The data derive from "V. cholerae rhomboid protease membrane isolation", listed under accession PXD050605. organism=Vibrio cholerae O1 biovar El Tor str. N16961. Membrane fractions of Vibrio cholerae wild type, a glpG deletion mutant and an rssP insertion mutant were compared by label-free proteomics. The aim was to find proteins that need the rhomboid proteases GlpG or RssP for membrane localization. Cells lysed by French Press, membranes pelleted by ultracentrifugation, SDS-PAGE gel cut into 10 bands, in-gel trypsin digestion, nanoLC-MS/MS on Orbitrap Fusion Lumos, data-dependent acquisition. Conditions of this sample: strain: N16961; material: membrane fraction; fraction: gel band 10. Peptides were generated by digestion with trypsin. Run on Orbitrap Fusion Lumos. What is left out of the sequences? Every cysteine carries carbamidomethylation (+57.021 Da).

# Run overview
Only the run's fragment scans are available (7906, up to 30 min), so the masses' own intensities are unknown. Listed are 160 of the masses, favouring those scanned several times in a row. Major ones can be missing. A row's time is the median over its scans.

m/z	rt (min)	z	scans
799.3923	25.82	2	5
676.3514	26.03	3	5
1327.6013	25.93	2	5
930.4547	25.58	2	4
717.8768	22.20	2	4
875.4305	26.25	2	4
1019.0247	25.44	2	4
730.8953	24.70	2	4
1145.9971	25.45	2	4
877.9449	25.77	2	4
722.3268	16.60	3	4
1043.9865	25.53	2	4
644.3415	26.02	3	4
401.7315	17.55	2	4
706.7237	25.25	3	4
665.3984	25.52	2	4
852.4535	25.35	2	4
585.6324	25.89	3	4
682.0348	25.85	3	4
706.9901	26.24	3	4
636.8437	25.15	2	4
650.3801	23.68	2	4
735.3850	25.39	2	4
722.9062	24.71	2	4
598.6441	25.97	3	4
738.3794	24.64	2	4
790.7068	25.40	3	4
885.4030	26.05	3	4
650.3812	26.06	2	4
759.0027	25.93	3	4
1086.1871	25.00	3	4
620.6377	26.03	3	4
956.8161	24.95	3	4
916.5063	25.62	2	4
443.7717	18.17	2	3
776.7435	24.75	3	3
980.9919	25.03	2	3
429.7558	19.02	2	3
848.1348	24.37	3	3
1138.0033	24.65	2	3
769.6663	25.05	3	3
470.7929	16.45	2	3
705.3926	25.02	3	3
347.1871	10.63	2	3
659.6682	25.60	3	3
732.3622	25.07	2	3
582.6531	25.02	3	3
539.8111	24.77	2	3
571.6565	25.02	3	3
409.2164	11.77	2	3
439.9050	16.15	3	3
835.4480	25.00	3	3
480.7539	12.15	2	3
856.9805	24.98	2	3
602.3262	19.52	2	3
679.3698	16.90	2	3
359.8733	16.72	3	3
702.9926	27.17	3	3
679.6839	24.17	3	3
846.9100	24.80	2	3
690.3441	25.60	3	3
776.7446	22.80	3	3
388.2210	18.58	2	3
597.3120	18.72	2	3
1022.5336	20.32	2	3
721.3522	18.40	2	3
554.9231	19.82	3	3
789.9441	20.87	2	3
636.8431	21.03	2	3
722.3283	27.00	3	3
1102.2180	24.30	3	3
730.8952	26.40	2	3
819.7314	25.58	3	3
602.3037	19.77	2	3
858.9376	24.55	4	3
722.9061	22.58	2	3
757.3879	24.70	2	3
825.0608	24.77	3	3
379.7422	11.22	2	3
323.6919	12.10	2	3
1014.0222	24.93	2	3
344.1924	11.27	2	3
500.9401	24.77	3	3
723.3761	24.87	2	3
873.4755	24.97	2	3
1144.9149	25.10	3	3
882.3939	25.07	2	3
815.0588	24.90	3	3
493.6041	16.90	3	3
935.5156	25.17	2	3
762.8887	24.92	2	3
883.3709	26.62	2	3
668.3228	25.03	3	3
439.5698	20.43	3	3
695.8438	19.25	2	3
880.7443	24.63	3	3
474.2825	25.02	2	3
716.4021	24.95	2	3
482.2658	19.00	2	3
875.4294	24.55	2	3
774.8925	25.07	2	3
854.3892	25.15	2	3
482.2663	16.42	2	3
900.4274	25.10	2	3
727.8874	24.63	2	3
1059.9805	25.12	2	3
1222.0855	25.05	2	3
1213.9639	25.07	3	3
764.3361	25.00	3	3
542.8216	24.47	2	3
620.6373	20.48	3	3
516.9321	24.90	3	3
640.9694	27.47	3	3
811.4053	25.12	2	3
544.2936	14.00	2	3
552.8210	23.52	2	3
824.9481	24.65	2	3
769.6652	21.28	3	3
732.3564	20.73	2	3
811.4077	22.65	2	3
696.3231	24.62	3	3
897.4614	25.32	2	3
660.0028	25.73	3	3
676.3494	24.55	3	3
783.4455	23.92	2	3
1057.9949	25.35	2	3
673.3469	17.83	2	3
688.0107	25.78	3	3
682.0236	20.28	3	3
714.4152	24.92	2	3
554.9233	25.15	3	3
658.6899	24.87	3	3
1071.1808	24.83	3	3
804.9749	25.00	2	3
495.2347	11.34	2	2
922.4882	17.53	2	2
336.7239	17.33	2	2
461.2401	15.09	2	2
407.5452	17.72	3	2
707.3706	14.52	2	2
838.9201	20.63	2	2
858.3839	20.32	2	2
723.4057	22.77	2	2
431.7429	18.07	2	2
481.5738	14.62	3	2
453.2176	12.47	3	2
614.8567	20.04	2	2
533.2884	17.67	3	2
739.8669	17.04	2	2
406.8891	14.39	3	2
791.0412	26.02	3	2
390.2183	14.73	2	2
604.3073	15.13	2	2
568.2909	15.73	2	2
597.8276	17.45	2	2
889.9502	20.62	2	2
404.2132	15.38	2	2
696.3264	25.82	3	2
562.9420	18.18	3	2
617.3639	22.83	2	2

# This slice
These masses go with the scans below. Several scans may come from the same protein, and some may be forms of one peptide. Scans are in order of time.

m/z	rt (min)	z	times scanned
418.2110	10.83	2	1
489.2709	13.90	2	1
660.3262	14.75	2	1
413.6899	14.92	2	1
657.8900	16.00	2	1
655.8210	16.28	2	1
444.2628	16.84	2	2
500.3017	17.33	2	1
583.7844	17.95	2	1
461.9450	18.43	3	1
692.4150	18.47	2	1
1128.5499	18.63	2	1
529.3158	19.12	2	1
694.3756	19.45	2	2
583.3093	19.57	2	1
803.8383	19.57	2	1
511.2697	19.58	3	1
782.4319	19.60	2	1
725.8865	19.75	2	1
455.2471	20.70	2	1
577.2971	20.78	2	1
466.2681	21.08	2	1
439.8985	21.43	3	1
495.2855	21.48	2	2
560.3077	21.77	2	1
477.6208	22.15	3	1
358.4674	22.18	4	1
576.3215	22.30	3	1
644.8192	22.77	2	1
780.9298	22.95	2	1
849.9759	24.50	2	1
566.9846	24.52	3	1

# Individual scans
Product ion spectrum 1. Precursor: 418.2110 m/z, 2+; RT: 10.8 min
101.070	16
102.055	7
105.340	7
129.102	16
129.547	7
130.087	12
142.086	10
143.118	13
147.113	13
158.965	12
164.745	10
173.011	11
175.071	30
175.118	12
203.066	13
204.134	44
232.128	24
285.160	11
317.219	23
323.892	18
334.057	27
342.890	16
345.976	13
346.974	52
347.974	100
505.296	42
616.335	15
Suggested sequence: DSQSTLGK
Chance of being right: 99%
From: Periplasmic protein (VC_A0167, Q9KMZ9)
Ions assigned: y2 204.134; y5 505.296; a2 175.071; y3 317.219; immonium Q 101.070; y1-H2O 129.102; y6-NH3 616.335; b2 203.066; y1 147.113; y1-NH3 130.087

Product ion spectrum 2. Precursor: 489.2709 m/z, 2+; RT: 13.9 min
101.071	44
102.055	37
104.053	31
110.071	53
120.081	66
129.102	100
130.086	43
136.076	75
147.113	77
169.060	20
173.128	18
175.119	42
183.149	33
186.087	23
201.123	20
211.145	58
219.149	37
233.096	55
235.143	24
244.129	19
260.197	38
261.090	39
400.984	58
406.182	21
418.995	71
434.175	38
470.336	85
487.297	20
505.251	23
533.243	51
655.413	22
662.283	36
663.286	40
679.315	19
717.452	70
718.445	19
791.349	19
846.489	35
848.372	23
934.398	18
Suggested sequence: METIDKIK
Chance of being right: 99%
From: Glutaredoxin (VC_2044, Q9KQF4)
Ions assigned: y1-H2O 129.102; y1 147.113; y6 717.452; a2 233.096; y1-NH3 130.086; b2 261.090; y2 260.197; immonium E 102.055; y7 846.489; immonium M 104.053

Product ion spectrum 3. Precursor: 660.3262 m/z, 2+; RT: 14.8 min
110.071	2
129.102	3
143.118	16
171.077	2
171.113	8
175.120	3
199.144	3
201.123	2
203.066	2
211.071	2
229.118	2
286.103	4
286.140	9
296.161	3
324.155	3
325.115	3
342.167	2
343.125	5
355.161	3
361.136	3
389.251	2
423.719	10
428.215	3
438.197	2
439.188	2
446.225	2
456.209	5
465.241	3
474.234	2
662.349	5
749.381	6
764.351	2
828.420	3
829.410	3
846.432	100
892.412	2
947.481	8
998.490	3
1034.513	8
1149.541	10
Suggested sequence: GIDSTPSGSEITR
Chance of being right: 99%
From: High frequency lysogenization protein HflD homolog (hflD, Q9KSX9)
Ions assigned: y8 846.432; a2 143.118; y8(2+) 423.719; y11 1149.541; b3 286.140; b2 171.113; y9 947.481; y10 1034.513; y7 749.381; y6 662.349; b5-H2O 456.209; y9-H2O(2+) 465.241; y8-H2O 828.420; y8-NH3 829.410; y1 175.120; internal SGSE 361.136; b4-H2O 355.161; internal ID-CO 201.123; y3 389.251; internal ID 229.118; internal DS 203.066

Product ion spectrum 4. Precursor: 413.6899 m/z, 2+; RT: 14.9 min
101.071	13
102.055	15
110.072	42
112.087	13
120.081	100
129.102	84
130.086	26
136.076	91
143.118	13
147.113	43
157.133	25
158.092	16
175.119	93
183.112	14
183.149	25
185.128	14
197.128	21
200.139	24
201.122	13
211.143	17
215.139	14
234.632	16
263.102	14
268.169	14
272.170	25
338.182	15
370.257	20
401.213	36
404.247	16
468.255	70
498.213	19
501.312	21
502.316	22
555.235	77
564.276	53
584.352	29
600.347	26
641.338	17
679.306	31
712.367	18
Suggested sequence: no confident match

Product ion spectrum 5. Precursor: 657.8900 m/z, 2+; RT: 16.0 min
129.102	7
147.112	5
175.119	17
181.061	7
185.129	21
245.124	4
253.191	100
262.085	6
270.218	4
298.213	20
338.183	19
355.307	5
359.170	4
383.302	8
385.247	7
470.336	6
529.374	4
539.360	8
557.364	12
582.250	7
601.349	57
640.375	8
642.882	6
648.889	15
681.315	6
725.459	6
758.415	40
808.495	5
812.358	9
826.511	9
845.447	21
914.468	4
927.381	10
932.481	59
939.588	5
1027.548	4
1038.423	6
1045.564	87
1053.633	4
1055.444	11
Suggested sequence: KVIVEKEISNR
Chance of being right: 50%
Close rivals: anything else [50%]
From: Uncharacterized protein (F0M16_19875, A0A5Q6PDS4), if the peptide is right
Ions assigned: y1 175.119; p-H2O(2+) 648.889; b7 826.511; b7-H2O 808.495; b8 939.588; y3-NH3 359.170

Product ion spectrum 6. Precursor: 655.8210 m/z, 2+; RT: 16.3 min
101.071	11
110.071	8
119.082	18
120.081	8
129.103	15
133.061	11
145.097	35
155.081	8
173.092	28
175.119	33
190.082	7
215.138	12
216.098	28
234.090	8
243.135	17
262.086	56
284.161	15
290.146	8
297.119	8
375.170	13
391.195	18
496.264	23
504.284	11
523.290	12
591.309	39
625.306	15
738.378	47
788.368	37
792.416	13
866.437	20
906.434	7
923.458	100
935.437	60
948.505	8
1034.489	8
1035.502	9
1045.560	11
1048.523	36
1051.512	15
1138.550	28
Suggested sequence: TASQGQFSITDR
Chance of being right: 99%
From: Periplasmic protein (VC_A0167, Q9KMZ9)
Ions assigned: y8 923.458; y6 738.378; y5 591.309; a2 145.097; y1 175.119; internal SQ 216.098; b2 173.092; y10 1138.550; y7 866.437; y3 391.195; y9 1051.512; internal IT 215.138; immonium Q 101.071; y2 290.146; immonium F 120.081; b2-H2O 155.081; y9-NH3 1034.489; y8-NH3 906.434

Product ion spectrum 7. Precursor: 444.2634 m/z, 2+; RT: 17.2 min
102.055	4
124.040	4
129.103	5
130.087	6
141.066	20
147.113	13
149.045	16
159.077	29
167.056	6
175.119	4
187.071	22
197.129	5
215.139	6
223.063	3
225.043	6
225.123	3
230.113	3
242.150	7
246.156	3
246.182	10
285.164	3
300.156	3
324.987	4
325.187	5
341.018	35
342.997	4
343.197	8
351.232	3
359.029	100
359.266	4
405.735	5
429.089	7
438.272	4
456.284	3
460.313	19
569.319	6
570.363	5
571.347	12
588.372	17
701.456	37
Suggested sequence: GELQTLVK
Chance of being right: 99%
From: Glutaredoxin (VC_2044, Q9KQF4)
Ions assigned: y6 701.456; a2 159.077; b2 187.071; y4 460.313; y5 588.372; y1 147.113; y5-NH3 571.347; y2 246.182; internal LQT 343.197; y1-NH3 130.087; y1-H2O 129.103; y5-H2O 570.363; internal LQT-H2O 325.187; y3 359.266; immonium E 102.055; y6(2+) 351.232; internal LQTL 456.284; b3 300.156

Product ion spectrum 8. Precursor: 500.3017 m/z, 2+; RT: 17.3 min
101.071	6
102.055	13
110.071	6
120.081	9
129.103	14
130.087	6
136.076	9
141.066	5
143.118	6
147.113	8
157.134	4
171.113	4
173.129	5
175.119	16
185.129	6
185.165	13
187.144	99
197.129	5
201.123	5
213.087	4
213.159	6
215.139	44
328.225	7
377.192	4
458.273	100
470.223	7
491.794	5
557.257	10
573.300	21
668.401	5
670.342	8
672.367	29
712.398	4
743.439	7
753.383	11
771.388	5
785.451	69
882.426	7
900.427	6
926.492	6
Suggested sequence: unidentified
Seems to contain ions of: TIIVDPSVR, 2+, precursor 500.30. Ions: y1 175.119; b2 215.139; b3 328.225; y4 458.273; y5 573.300; y6 672.367; y7 785.451

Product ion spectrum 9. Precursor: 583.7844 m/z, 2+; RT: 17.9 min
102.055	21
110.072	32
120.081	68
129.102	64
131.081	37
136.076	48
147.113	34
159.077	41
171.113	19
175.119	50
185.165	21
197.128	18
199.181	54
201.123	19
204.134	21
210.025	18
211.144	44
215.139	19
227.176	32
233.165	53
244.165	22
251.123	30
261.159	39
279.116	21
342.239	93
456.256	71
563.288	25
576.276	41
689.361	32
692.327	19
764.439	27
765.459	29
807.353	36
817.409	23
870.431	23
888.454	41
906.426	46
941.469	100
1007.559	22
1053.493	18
Suggested sequence: MFAQITGENR
Chance of being right: 99%
From: GTP 3',8-cyclase (moaA, Q9KT81)
Ions assigned: immonium F 120.081; y1 175.119; y5 576.276; y8 888.454; y6 689.361; a2 251.123; y8-H2O 870.431; y7 817.409; b2 279.116; immonium E 102.055

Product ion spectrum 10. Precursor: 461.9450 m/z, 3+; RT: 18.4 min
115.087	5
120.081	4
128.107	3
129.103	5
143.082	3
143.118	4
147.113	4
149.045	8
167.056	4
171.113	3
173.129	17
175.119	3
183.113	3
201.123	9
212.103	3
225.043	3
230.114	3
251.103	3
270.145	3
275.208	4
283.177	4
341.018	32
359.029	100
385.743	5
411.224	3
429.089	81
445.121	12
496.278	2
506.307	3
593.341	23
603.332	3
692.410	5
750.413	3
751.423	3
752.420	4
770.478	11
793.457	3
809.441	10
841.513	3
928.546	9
Suggested sequence: AAISLSAPAVIDKK
Chance of being right: 90%
From: Periplasmic protein (VC_A0167, Q9KMZ9)
Ions assigned: y7 770.478; y9 928.546; p(2+) 692.410; y1-H2O 129.103; y7(2+) 385.743; a2 115.087; y2 275.208; y1 147.113; b2 143.082; y8 841.513

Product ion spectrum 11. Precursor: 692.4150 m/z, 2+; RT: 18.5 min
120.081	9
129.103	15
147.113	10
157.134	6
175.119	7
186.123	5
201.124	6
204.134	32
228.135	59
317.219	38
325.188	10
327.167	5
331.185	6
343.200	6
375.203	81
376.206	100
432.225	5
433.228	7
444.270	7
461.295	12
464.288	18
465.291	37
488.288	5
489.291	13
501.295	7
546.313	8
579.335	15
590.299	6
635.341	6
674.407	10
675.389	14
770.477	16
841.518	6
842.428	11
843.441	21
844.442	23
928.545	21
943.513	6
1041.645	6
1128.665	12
Same neutral mass as scan 10, in a different charge state and at about the same time. Recurring here: scan 10's y1, y7, y8 and y9.
Suggested sequence: AAISLSAPAVIDKK
Chance of being right: 90%
From: Periplasmic protein (VC_A0167, Q9KMZ9)
Ions assigned: y9 928.545; y7 770.477; y1-H2O 129.103; y11 1128.665; y1 147.113; b4-H2O 325.188; y8 841.518; y10 1041.645; b4 343.200

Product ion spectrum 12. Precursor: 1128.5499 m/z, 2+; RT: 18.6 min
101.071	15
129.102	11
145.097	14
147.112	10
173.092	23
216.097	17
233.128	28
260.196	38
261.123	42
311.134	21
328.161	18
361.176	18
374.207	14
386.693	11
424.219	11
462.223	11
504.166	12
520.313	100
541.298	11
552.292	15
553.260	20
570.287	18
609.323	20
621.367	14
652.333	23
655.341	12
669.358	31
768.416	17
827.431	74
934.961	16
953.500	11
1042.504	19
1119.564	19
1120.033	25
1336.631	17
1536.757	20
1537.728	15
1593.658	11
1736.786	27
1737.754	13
Relative to scan 6, the neutral mass is about 945.46 Da heavier. Recurring here: that scan's b2. Shifted by that mass: scan 6's y3 to 1336.631 (y11 here), y5 to 1536.757 (y13 here).
Suggested sequence: TASQGQFSITDRDNNTPYIK
Chance of being right: 90%
From: Periplasmic protein (VC_A0167, Q9KMZ9)
Ions assigned: y4 520.313; y2 260.196; b16 1736.786; p-NH3(2+) 1120.033; b2 173.092; y13 1536.757; y18(2+) 1042.504; y11 1336.631; y16(2+) 934.961; immonium Q 101.071; internal PYI 374.207; y5 621.367; a2 145.097; y1-H2O 129.102; y1 147.112

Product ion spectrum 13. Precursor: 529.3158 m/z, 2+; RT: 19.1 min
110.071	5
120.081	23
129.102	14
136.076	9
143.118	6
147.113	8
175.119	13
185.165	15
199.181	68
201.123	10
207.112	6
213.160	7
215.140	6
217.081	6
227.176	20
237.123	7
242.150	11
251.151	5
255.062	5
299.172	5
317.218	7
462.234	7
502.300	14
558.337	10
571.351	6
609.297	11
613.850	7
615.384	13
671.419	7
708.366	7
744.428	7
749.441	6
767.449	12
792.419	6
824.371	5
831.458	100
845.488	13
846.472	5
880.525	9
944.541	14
Suggested sequence: IISEIGQLGK
Chance of being right: 99%
From: Periplasmic protein (VC_A0167, Q9KMZ9)
Ions assigned: y8 831.458; a2 199.181; b2 227.176; y1-H2O 129.102; y5 502.300; y9 944.541; y6 615.384; internal QL 242.150; internal IS 201.123; y1 147.113; y3 317.218; y7 744.428; internal SE 217.081; internal IGQ 299.172

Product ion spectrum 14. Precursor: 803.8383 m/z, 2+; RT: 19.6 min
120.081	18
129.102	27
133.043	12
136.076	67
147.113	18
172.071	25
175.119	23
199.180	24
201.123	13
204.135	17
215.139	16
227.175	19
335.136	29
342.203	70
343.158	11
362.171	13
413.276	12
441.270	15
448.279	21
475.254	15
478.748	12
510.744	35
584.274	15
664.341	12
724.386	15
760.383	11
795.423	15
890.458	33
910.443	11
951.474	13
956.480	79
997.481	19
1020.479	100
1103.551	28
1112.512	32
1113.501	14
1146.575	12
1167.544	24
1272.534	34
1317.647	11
Suggested sequence: NGYCDSDAFETSLK
Chance of being right: 99%
From: High frequency lysogenization protein HflD homolog (hflD, Q9KSX9)
Ions assigned: immonium Y 136.076; y11 1272.534; y10 1112.512; b3 335.136; y1-H2O 129.102; b2 172.071; y4 448.279; y9 997.481; immonium F 120.081; y1 147.113; y7 795.423; y6 724.386; immonium C(cam) 133.043; y8 910.443
Probably mixed in: IIDVFPGSDKDM(ox)VR, 2+, precursor 804.41. Ions: y1 175.119; b2 227.175; b3 342.203; b4 441.270; y5 664.341; y9 1020.479; y10 1167.544

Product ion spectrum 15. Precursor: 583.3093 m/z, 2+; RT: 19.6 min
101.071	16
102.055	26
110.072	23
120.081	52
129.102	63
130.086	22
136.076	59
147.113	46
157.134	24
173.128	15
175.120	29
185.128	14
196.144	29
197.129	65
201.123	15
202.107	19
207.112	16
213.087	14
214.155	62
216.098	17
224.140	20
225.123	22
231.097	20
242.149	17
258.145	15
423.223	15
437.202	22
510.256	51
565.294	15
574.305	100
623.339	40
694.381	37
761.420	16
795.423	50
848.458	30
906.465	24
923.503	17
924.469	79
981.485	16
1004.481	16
Suggested sequence: QIETALSFEK
Chance of being right: 99%
From: Glutamine--fructose-6-phosphate aminotransferase [isomerizing] (glmS, Q9KUM8)
Ions assigned: p-H2O(2+) 574.305; y8 924.469; y1-H2O 129.102; a2 214.155; immonium F 120.081; y4 510.256; y7 795.423; y1 147.113; y5 623.339; y6 694.381; immonium E 102.055; internal AL-CO 157.134; y8-H2O 906.465; y1-NH3 130.086; b2-NH3 225.123; b2-H2O 224.140; internal ET 231.097; b2 242.149; a1 101.071; y2-H2O 258.145; internal LS 201.123; internal LS-CO 173.128; y3 423.223; internal AL 185.128; internal ET-H2O 213.087

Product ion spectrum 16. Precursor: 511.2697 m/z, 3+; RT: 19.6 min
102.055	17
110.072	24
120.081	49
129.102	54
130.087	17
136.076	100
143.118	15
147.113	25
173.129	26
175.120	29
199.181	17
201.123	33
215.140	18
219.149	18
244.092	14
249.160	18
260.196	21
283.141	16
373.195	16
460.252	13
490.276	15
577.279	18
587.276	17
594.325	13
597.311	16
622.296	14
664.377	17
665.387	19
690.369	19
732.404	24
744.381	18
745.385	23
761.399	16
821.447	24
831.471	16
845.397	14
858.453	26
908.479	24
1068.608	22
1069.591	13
Suggested sequence: YDGKPLPALSDDIK
Chance of being right: 99%
From: Lytic murein transglycosylase, putative (VC_1956, Q9KQP2)
Ions assigned: immonium Y 136.076; y1-H2O 129.102; y8 858.453; y1 147.113; y10 1068.608; y2 260.196; y6 690.369; y5 577.279; y7-NH3 744.381; y1-NH3 130.087; y7 761.399

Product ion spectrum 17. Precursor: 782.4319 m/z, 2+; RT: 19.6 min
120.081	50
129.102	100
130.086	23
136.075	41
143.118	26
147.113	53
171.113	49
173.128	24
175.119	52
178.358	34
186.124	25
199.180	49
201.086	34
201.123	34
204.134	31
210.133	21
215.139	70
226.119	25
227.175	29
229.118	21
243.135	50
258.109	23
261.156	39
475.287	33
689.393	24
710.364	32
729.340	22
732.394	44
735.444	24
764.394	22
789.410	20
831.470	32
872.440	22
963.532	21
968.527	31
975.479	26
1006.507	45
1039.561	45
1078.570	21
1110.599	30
Suggested sequence: VSGPLAAHVAQTVTGR
Chance of being right: 90%
Close rivals: VAEGKDEVFITLNK at M+1 [5%]
Another sequence also explains some of the peaks.
From: tRNA modification GTPase MnmE (mnmE, Q9KVY5)
Ions assigned for the first candidate: y1 175.119; y10 1039.561; y7 732.394; y8 831.470; y9 968.527; y11 1110.599; b3-H2O 226.119; y14(2+) 689.393

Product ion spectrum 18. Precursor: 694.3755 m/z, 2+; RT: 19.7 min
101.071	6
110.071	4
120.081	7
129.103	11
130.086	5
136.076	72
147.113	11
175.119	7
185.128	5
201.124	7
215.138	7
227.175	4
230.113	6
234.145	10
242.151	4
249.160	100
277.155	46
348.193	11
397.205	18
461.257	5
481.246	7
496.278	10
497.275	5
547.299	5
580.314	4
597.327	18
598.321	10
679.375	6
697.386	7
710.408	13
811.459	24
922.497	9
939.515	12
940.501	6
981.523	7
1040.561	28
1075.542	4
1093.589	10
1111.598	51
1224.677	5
Suggested sequence: YLATQTLTVYSK
Chance of being right: 99%
From: Periplasmic protein (VC_A0167, Q9KMZ9)
Ions assigned: a2 249.160; immonium Y 136.076; y10 1111.598; b2 277.155; y9 1040.561; y7 811.459; y3 397.205; y5 597.327; y6 710.408; y8 939.515; y1-H2O 129.103; y1 147.113; b3 348.193; y2 234.145; y4 496.278; y10-H2O 1093.589; y8-NH3 922.497; internal TL 215.138; internal TV 201.124; internal TQ 230.113; immonium Q 101.071; y10-H2O(2+) 547.299; internal LA 185.128; y1-NH3 130.086; y11 1224.677; y8-H2O(2+) 461.257

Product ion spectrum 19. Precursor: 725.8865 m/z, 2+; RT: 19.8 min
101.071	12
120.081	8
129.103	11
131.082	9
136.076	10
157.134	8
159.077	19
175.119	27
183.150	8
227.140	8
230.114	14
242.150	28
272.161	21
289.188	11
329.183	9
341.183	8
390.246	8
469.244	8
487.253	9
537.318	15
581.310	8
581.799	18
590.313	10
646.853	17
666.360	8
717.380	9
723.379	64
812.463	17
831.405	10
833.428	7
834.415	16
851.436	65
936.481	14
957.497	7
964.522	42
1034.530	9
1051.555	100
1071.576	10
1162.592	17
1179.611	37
Suggested sequence: SALQSLQGEFSKR
Chance of being right: 99%
From: tRNA modification GTPase MnmE (mnmE, Q9KVY5)
Ions assigned: y9 1051.555; y7 851.436; y6 723.379; y8 964.522; y10 1179.611; internal LQ 242.150; y1 175.119; b3 272.161; b2 159.077; y10-NH3(2+) 581.799; y10-NH3 1162.592; y11(2+) 646.853; y7-NH3 834.415; y4 537.318; immonium Q 101.071; y10(2+) 590.313; internal LQS 329.183; p-NH3(2+) 717.380; a2 131.082; b5 487.253; y9-NH3 1034.530; immonium F 120.081; y5 666.360; y10-H2O(2+) 581.310; y3 390.246; b5-H2O 469.244; y7-H2O 833.428

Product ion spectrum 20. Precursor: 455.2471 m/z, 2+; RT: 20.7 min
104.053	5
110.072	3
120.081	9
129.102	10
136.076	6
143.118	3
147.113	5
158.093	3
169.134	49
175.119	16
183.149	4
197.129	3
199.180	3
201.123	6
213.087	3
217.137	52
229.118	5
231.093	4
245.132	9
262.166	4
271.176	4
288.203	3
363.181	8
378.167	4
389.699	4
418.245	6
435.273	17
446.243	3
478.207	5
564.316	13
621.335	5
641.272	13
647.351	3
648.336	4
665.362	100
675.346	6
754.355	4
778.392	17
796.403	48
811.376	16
Suggested sequence: IMTEFLR
Chance of being right: 99%
From: Ribosomal protein S6 modification protein-related protein (VC_2333, Q9KPN3)
Ions assigned: y5 665.362; a2 217.137; y6 796.403; y3 435.273; y6-H2O 778.392; y1 175.119; y4 564.316; immonium F 120.081; b2 245.132; y3-NH3 418.245; immonium M 104.053; internal TEF 378.167; y6-H2O(2+) 389.699; y2-NH3 271.176; y5-NH3 648.336; y5-H2O 647.351; y1-NH3 158.093; y2 288.203; p-H2O(2+) 446.243

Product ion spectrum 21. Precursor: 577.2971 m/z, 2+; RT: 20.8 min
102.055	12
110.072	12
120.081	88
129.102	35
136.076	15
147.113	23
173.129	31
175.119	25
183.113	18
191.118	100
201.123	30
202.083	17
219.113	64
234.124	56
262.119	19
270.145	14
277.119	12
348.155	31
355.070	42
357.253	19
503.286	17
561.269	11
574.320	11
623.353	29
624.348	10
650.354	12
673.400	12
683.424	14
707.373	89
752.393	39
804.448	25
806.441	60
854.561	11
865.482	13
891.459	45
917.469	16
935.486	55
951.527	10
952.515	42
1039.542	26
Suggested sequence: AFEVGFEQVK
Chance of being right: 99%
From: GTP 3',8-cyclase (moaA, Q9KT81)
Ions assigned: a2 191.118; y6 707.373; immonium F 120.081; b2 219.113; y7 806.441; y8 935.486; y1-H2O 129.102; b3 348.155; y1 147.113; y4 503.286; y8-H2O 917.469; y5 650.354; internal FE 277.119; immonium E 102.055

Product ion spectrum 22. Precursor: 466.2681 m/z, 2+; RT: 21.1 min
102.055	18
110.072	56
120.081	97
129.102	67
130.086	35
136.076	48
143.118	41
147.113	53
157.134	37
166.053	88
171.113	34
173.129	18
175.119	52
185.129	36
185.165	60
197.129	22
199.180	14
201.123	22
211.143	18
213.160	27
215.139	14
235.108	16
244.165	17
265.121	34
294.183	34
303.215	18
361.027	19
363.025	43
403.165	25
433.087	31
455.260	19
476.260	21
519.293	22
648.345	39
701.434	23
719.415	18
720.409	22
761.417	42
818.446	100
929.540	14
Suggested sequence: LGLECLVK
Chance of being right: 99%
From: High frequency lysogenization protein HflD homolog (hflD, Q9KSX9)
Ions assigned: y7 818.446; y1-H2O 129.102; y1 147.113; y6 761.417; a2 143.118; y5 648.345; y1-NH3 130.086; b2 171.113; internal LEC 403.165; y4 519.293; immonium E 102.055

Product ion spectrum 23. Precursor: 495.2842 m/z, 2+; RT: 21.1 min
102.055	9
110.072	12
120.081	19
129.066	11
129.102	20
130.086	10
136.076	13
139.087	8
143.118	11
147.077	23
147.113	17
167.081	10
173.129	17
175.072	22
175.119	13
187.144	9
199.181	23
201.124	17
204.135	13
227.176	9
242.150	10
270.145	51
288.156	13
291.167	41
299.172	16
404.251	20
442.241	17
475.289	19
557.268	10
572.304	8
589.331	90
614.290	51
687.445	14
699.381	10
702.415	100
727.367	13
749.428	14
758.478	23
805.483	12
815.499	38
Suggested sequence: SSLLNALSGK
Chance of being right: 99%
From: tRNA modification GTPase MnmE (mnmE, Q9KVY5)
Ions assigned: y7 702.415; y6 589.331; b3-H2O 270.145; y3 291.167; y8 815.499; a2 147.077; internal LL-CO 199.181; b2 175.072; y4 404.251; y1-H2O 129.102; y5 475.289; internal SL-CO 173.129; internal SL 201.124; y1 147.113; internal LNA 299.172; y2 204.135; b3 288.156; y1-NH3 130.086; internal LL 227.176; y6-NH3 572.304

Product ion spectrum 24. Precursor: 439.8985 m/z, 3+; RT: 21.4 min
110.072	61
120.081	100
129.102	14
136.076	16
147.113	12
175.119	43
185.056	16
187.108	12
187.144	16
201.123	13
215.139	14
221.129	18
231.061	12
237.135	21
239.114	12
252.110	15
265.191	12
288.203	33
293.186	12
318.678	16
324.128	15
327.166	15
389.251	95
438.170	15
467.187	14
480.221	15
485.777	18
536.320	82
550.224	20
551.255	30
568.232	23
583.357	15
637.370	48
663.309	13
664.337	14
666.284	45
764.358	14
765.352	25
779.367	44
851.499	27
Suggested sequence: unidentified

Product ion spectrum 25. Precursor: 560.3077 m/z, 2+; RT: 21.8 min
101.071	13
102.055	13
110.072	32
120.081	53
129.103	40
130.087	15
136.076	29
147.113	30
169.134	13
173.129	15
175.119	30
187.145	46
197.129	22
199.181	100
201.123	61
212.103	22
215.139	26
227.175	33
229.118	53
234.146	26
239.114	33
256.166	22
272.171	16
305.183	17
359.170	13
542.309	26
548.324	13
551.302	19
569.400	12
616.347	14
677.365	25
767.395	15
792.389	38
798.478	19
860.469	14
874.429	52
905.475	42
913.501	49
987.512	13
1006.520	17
Suggested sequence: LTLDEYIPR
Chance of being right: 99%
From: Lytic murein transglycosylase, putative (VC_1956, Q9KQP2)
Ions assigned: a2 187.145; y7 905.475; y6 792.389; y1 175.119; immonium Y 136.076; b2 215.139; y5 677.365; b2-H2O 197.129; p-H2O(2+) 551.302; y8 1006.520; y2 272.171; immonium E 102.055; y4 548.324

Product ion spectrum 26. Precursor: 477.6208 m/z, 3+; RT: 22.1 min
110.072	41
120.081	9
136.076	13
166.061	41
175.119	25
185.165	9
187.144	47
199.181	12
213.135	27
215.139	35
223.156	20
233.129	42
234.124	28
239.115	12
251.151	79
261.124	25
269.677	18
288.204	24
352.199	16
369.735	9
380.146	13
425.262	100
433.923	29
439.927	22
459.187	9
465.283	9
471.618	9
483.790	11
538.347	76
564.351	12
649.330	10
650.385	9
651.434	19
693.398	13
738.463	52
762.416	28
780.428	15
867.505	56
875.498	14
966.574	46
Suggested sequence: IHTLVESLIHLR
Chance of being right: 99%
From: tRNA modification GTPase MnmE (mnmE, Q9KVY5)
Ions assigned: y3 425.262; b2 251.151; y4 538.347; y7 867.505; y6 738.463; internal TL-CO 187.144; y8 966.574; immonium H 110.072; internal TL 215.139; b7-H2O 762.416; y3(2+) 213.135; y1 175.119; y2 288.204; y11(3+) 439.927; a2 223.156; y5 651.434; y4(2+) 269.677; b3 352.199; b7 780.428; b8-H2O 875.498; b6 693.398; b5 564.351; internal HT 239.115; y8(2+) 483.790; p-H2O(3+) 471.618; y6(2+) 369.735; b4 465.283; y11-H2O(2+) 650.385

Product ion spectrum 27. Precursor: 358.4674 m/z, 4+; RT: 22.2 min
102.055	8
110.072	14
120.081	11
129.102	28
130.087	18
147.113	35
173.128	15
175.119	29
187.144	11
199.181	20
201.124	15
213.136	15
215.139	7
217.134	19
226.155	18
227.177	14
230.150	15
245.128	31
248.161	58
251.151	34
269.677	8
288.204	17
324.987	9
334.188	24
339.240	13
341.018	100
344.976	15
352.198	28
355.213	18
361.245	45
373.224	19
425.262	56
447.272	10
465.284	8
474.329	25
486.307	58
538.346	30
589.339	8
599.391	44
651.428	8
Same neutral mass as scan 26, at another charge and at about the same time. Shared peaks include scan 26's b4, y1, y2, y3, y3(2+), y4, y4(2+) and y5.
Suggested sequence: IHTLVESLIHLR
Chance of being right: 99%
From: tRNA modification GTPase MnmE (mnmE, Q9KVY5)
Ions assigned: y3 425.262; b2 251.151; y4 538.346; y1 175.119; b3 352.198; b3-H2O 334.188; y2 288.204; y3(2+) 213.136; immonium H 110.072; b4-H2O 447.272; y4(2+) 269.677; immonium E 102.055; y5 651.428; b4 465.284

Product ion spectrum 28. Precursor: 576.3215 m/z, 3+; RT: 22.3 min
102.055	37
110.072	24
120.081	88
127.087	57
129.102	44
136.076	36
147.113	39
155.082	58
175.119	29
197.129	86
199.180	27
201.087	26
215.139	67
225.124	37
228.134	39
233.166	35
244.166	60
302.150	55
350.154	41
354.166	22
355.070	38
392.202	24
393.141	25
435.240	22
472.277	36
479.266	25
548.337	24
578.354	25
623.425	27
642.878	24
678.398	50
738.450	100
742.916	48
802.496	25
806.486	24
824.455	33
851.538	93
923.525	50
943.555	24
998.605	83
Suggested sequence: ELEAEIVHALHQLPK
Chance of being right: 99%
From: Glutamine--fructose-6-phosphate aminotransferase [isomerizing] (glmS, Q9KUM8)
Ions assigned: a2 215.139; y2 244.166; y12(2+) 678.398; y13(2+) 742.916; y1-H2O 129.102; y1 147.113; b2-H2O 225.124; a1 102.055; y8(2+) 472.277; y10(2+) 578.354; internal EIVH 479.266; immonium H 110.072; y8 943.555; y11(2+) 642.878; y7 806.486; b3-H2O 354.166
Probably mixed in: GPFIDLHLLK, 2+, precursor 576.84. Ions: b2 155.082; b3 302.150; y5 623.425; y6 738.450; y7 851.538; y8 998.605

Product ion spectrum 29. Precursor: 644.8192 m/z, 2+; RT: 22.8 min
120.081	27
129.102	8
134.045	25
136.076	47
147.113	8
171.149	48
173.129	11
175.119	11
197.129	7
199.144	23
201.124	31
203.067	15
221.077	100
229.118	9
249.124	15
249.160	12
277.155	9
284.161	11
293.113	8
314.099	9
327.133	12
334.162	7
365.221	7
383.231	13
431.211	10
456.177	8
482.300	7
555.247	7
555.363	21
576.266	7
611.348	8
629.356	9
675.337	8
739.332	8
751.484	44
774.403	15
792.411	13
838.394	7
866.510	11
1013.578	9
Suggested sequence: VVTTVEYYLSD
Chance of being right: 99%
From: Periplasmic protein (VC_A0167, Q9KMZ9)
Ions assigned: y2 221.077; a2 171.149; immonium Y 136.076; internal VT 201.124; y1 134.045; b2 199.144; y2-H2O 203.067; b7-H2O 774.403; b7 792.411; b4-H2O 383.231; internal YY 327.133; internal YL-CO 249.160; internal VT-CO 173.129; internal TTVE 431.211; internal YL 277.155; internal VE 229.118; b6 629.356; b6-H2O 611.348; internal EY 293.113; internal EYY 456.177; y3 334.162; internal VEYY 555.247; b5-H2O 482.300

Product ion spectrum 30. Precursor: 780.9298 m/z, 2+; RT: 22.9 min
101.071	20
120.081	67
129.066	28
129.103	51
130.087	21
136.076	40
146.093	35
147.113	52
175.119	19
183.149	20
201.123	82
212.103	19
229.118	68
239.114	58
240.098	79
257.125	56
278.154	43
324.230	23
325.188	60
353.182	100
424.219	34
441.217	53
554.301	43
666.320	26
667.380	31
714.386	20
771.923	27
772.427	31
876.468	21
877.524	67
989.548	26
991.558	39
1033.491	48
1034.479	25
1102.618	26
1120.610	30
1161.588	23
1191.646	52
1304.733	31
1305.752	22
Suggested sequence: QQIAENPILLYMK
Chance of being right: 99%
From: Glutaredoxin (VC_2044, Q9KQF4)
Ions assigned: b3-NH3 353.182; b2-NH3 240.098; y7 877.524; internal NPI 325.188; b2-H2O 239.114; b2 257.125; y3 441.217; y10 1191.646; y1 147.113; y1-H2O 129.103; y2 278.154; y4 554.301; immonium Y 136.076; y8 991.558; b4-NH3 424.219; p-H2O(2+)+i 772.427; y11 1304.733; y5 667.380; y9 1120.610; p-H2O(2+) 771.923; b9-H2O 989.548; b10-H2O 1102.618; b6-H2O 666.320; internal PIL 324.230; y1-NH3 130.087; a1 101.071; internal NP 212.103

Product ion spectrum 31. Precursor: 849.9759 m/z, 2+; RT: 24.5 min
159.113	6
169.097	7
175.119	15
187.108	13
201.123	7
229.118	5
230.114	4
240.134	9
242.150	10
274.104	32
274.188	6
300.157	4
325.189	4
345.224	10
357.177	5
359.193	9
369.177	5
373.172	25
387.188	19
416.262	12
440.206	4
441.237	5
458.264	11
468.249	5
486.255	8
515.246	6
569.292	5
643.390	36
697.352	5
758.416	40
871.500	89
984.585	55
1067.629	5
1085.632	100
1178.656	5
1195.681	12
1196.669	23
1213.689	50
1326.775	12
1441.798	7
Suggested sequence: VSADLQTIIDNLAAVR
Chance of being right: 99%
From: tRNA modification GTPase MnmE (mnmE, Q9KVY5)
Ions assigned: y10 1085.632; y8 871.500; y9 984.585; y11 1213.689; y7 758.416; y6 643.390; internal SAD 274.104; b4 373.172; y11-NH3 1196.669; internal SADL 387.188; y1 175.119; b2 187.108; y11-H2O 1195.681; y12 1326.775; y4 416.262; a5 458.264; y3 345.224; internal LQ 242.150; b3-H2O 240.134; b5 486.255; b2-H2O 169.097; y13 1441.798; internal DL-CO 201.123; y2 274.188; a2 159.113; internal DL 229.118; b7-H2O 697.352; internal DLQ 357.177; y10-H2O 1067.629; b5-H2O 468.249; internal ADL 300.157; internal QT 230.114

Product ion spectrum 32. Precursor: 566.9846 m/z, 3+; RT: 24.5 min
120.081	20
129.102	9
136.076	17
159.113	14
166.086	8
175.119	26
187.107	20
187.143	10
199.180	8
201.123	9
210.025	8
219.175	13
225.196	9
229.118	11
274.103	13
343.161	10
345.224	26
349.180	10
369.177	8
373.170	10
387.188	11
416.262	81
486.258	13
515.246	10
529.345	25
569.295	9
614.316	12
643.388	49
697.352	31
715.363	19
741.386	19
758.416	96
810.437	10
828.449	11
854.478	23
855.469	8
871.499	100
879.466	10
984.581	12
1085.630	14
Same neutral mass as scan 31, at another charge and at about the same time. Shared peaks include scan 31's y1, y3, y4, y6, y7, y8, y9 and y10.
Suggested sequence: VSADLQTIIDNLAAVR
Chance of being right: 99%
From: tRNA modification GTPase MnmE (mnmE, Q9KVY5)
Ions assigned: y8 871.499; y7 758.416; y4 416.262; y6 643.388; b7-H2O 697.352; y3 345.224; y1 175.119; y5 529.345; y8-NH3 854.478; b2 187.107; b7 715.363; y7-NH3 741.386; y10 1085.630; a2 159.113; internal SAD 274.103; b5 486.258; y9 984.581; b6 614.316; b8 828.449; internal DL 229.118; internal SADL 387.188; b4 373.170; internal IDN 343.161; b8-H2O 810.437; internal DL-CO 201.123

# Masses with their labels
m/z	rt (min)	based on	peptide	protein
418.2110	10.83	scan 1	DSQSTLGK	Periplasmic protein (Q9KMZ9)
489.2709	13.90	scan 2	METIDKIK	Glutaredoxin (Q9KQF4)
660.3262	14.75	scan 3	GIDSTPSGSEITR	hflD
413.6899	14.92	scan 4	unassigned	-
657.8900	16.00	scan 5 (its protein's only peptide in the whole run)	KVIVEKEISNR (uncertain)	Uncharacterized protein (A0A5Q6PDS4), if the peptide is right (rests on one peptide)
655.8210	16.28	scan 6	TASQGQFSITDR	Periplasmic protein (Q9KMZ9)
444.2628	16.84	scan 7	GELQTLVK	Glutaredoxin (Q9KQF4)
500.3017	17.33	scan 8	unassigned	-
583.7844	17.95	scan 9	MFAQITGENR	moaA
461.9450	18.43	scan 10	AAISLSAPAVIDKK	Periplasmic protein (Q9KMZ9)
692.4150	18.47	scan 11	AAISLSAPAVIDKK	Periplasmic protein (Q9KMZ9)
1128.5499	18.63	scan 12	TASQGQFSITDRDNNTPYIK	Periplasmic protein (Q9KMZ9)
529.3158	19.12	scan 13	IISEIGQLGK	Periplasmic protein (Q9KMZ9)
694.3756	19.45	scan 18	YLATQTLTVYSK	Periplasmic protein (Q9KMZ9)
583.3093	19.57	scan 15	QIETALSFEK	glmS
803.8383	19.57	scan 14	NGYCDSDAFETSLK	hflD
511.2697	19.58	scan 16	YDGKPLPALSDDIK	Lytic murein transglycosylase, putative (Q9KQP2)
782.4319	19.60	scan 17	VSGPLAAHVAQTVTGR	mnmE
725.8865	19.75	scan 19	SALQSLQGEFSKR	mnmE
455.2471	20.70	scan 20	IMTEFLR	Ribosomal protein S6 modification protein-related protein (Q9KPN3)
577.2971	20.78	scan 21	AFEVGFEQVK	moaA
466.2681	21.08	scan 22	LGLECLVK	hflD
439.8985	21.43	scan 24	unassigned	-
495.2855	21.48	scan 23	SSLLNALSGK	mnmE
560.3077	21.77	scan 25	LTLDEYIPR	Lytic murein transglycosylase, putative (Q9KQP2)
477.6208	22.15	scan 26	IHTLVESLIHLR	mnmE
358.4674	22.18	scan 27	IHTLVESLIHLR	mnmE
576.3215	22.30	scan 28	ELEAEIVHALHQLPK	glmS
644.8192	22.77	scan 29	VVTTVEYYLSD	Periplasmic protein (Q9KMZ9)
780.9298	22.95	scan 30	QQIAENPILLYMK	Glutaredoxin (Q9KQF4)
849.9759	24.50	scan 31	VSADLQTIIDNLAAVR	mnmE
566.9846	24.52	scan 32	VSADLQTIIDNLAAVR	mnmE

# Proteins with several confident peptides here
- Scans 1, 6, 10, 11, 12, 13, 18 and 29: 7 peptides of Periplasmic protein (VC_A0167, Q9KMZ9). These scans cover residues 119-132, 145-156, 164-173, 219-226, 229-248 and 252-262 of its 262 residues.
- Scans 2, 7 and 30: 3 peptides of Glutaredoxin (VC_2044, Q9KQF4). These scans cover residues 1-21 and 93-100 of its 110 residues.
- Scans 3, 14 and 22: 3 peptides of High frequency lysogenization protein HflD homolog (hflD, Q9KSX9). These scans cover residues 28-41 and 63-83 of its 205 residues.
- Scans 9 and 21: 2 peptides of GTP 3',8-cyclase (moaA, Q9KT81). These scans cover residues 136-145 and 156-165 of its 334 residues.
- Scans 15 and 28: 2 peptides of Glutamine--fructose-6-phosphate aminotransferase [isomerizing] (glmS, Q9KUM8). These scans cover residues 430-454 of its 610 residues.
- Scans 16 and 25: 2 peptides of Lytic murein transglycosylase, putative (VC_1956, Q9KQP2). These scans cover residues 70-78 and 265-278 of its 323 residues.
- Scans 17, 19, 23, 26, 27, 31 and 32: 5 peptides of tRNA modification GTPase MnmE (mnmE, Q9KVY5). These scans cover residues 23-38, 142-166, 188-203 and 229-238 of its 453 residues.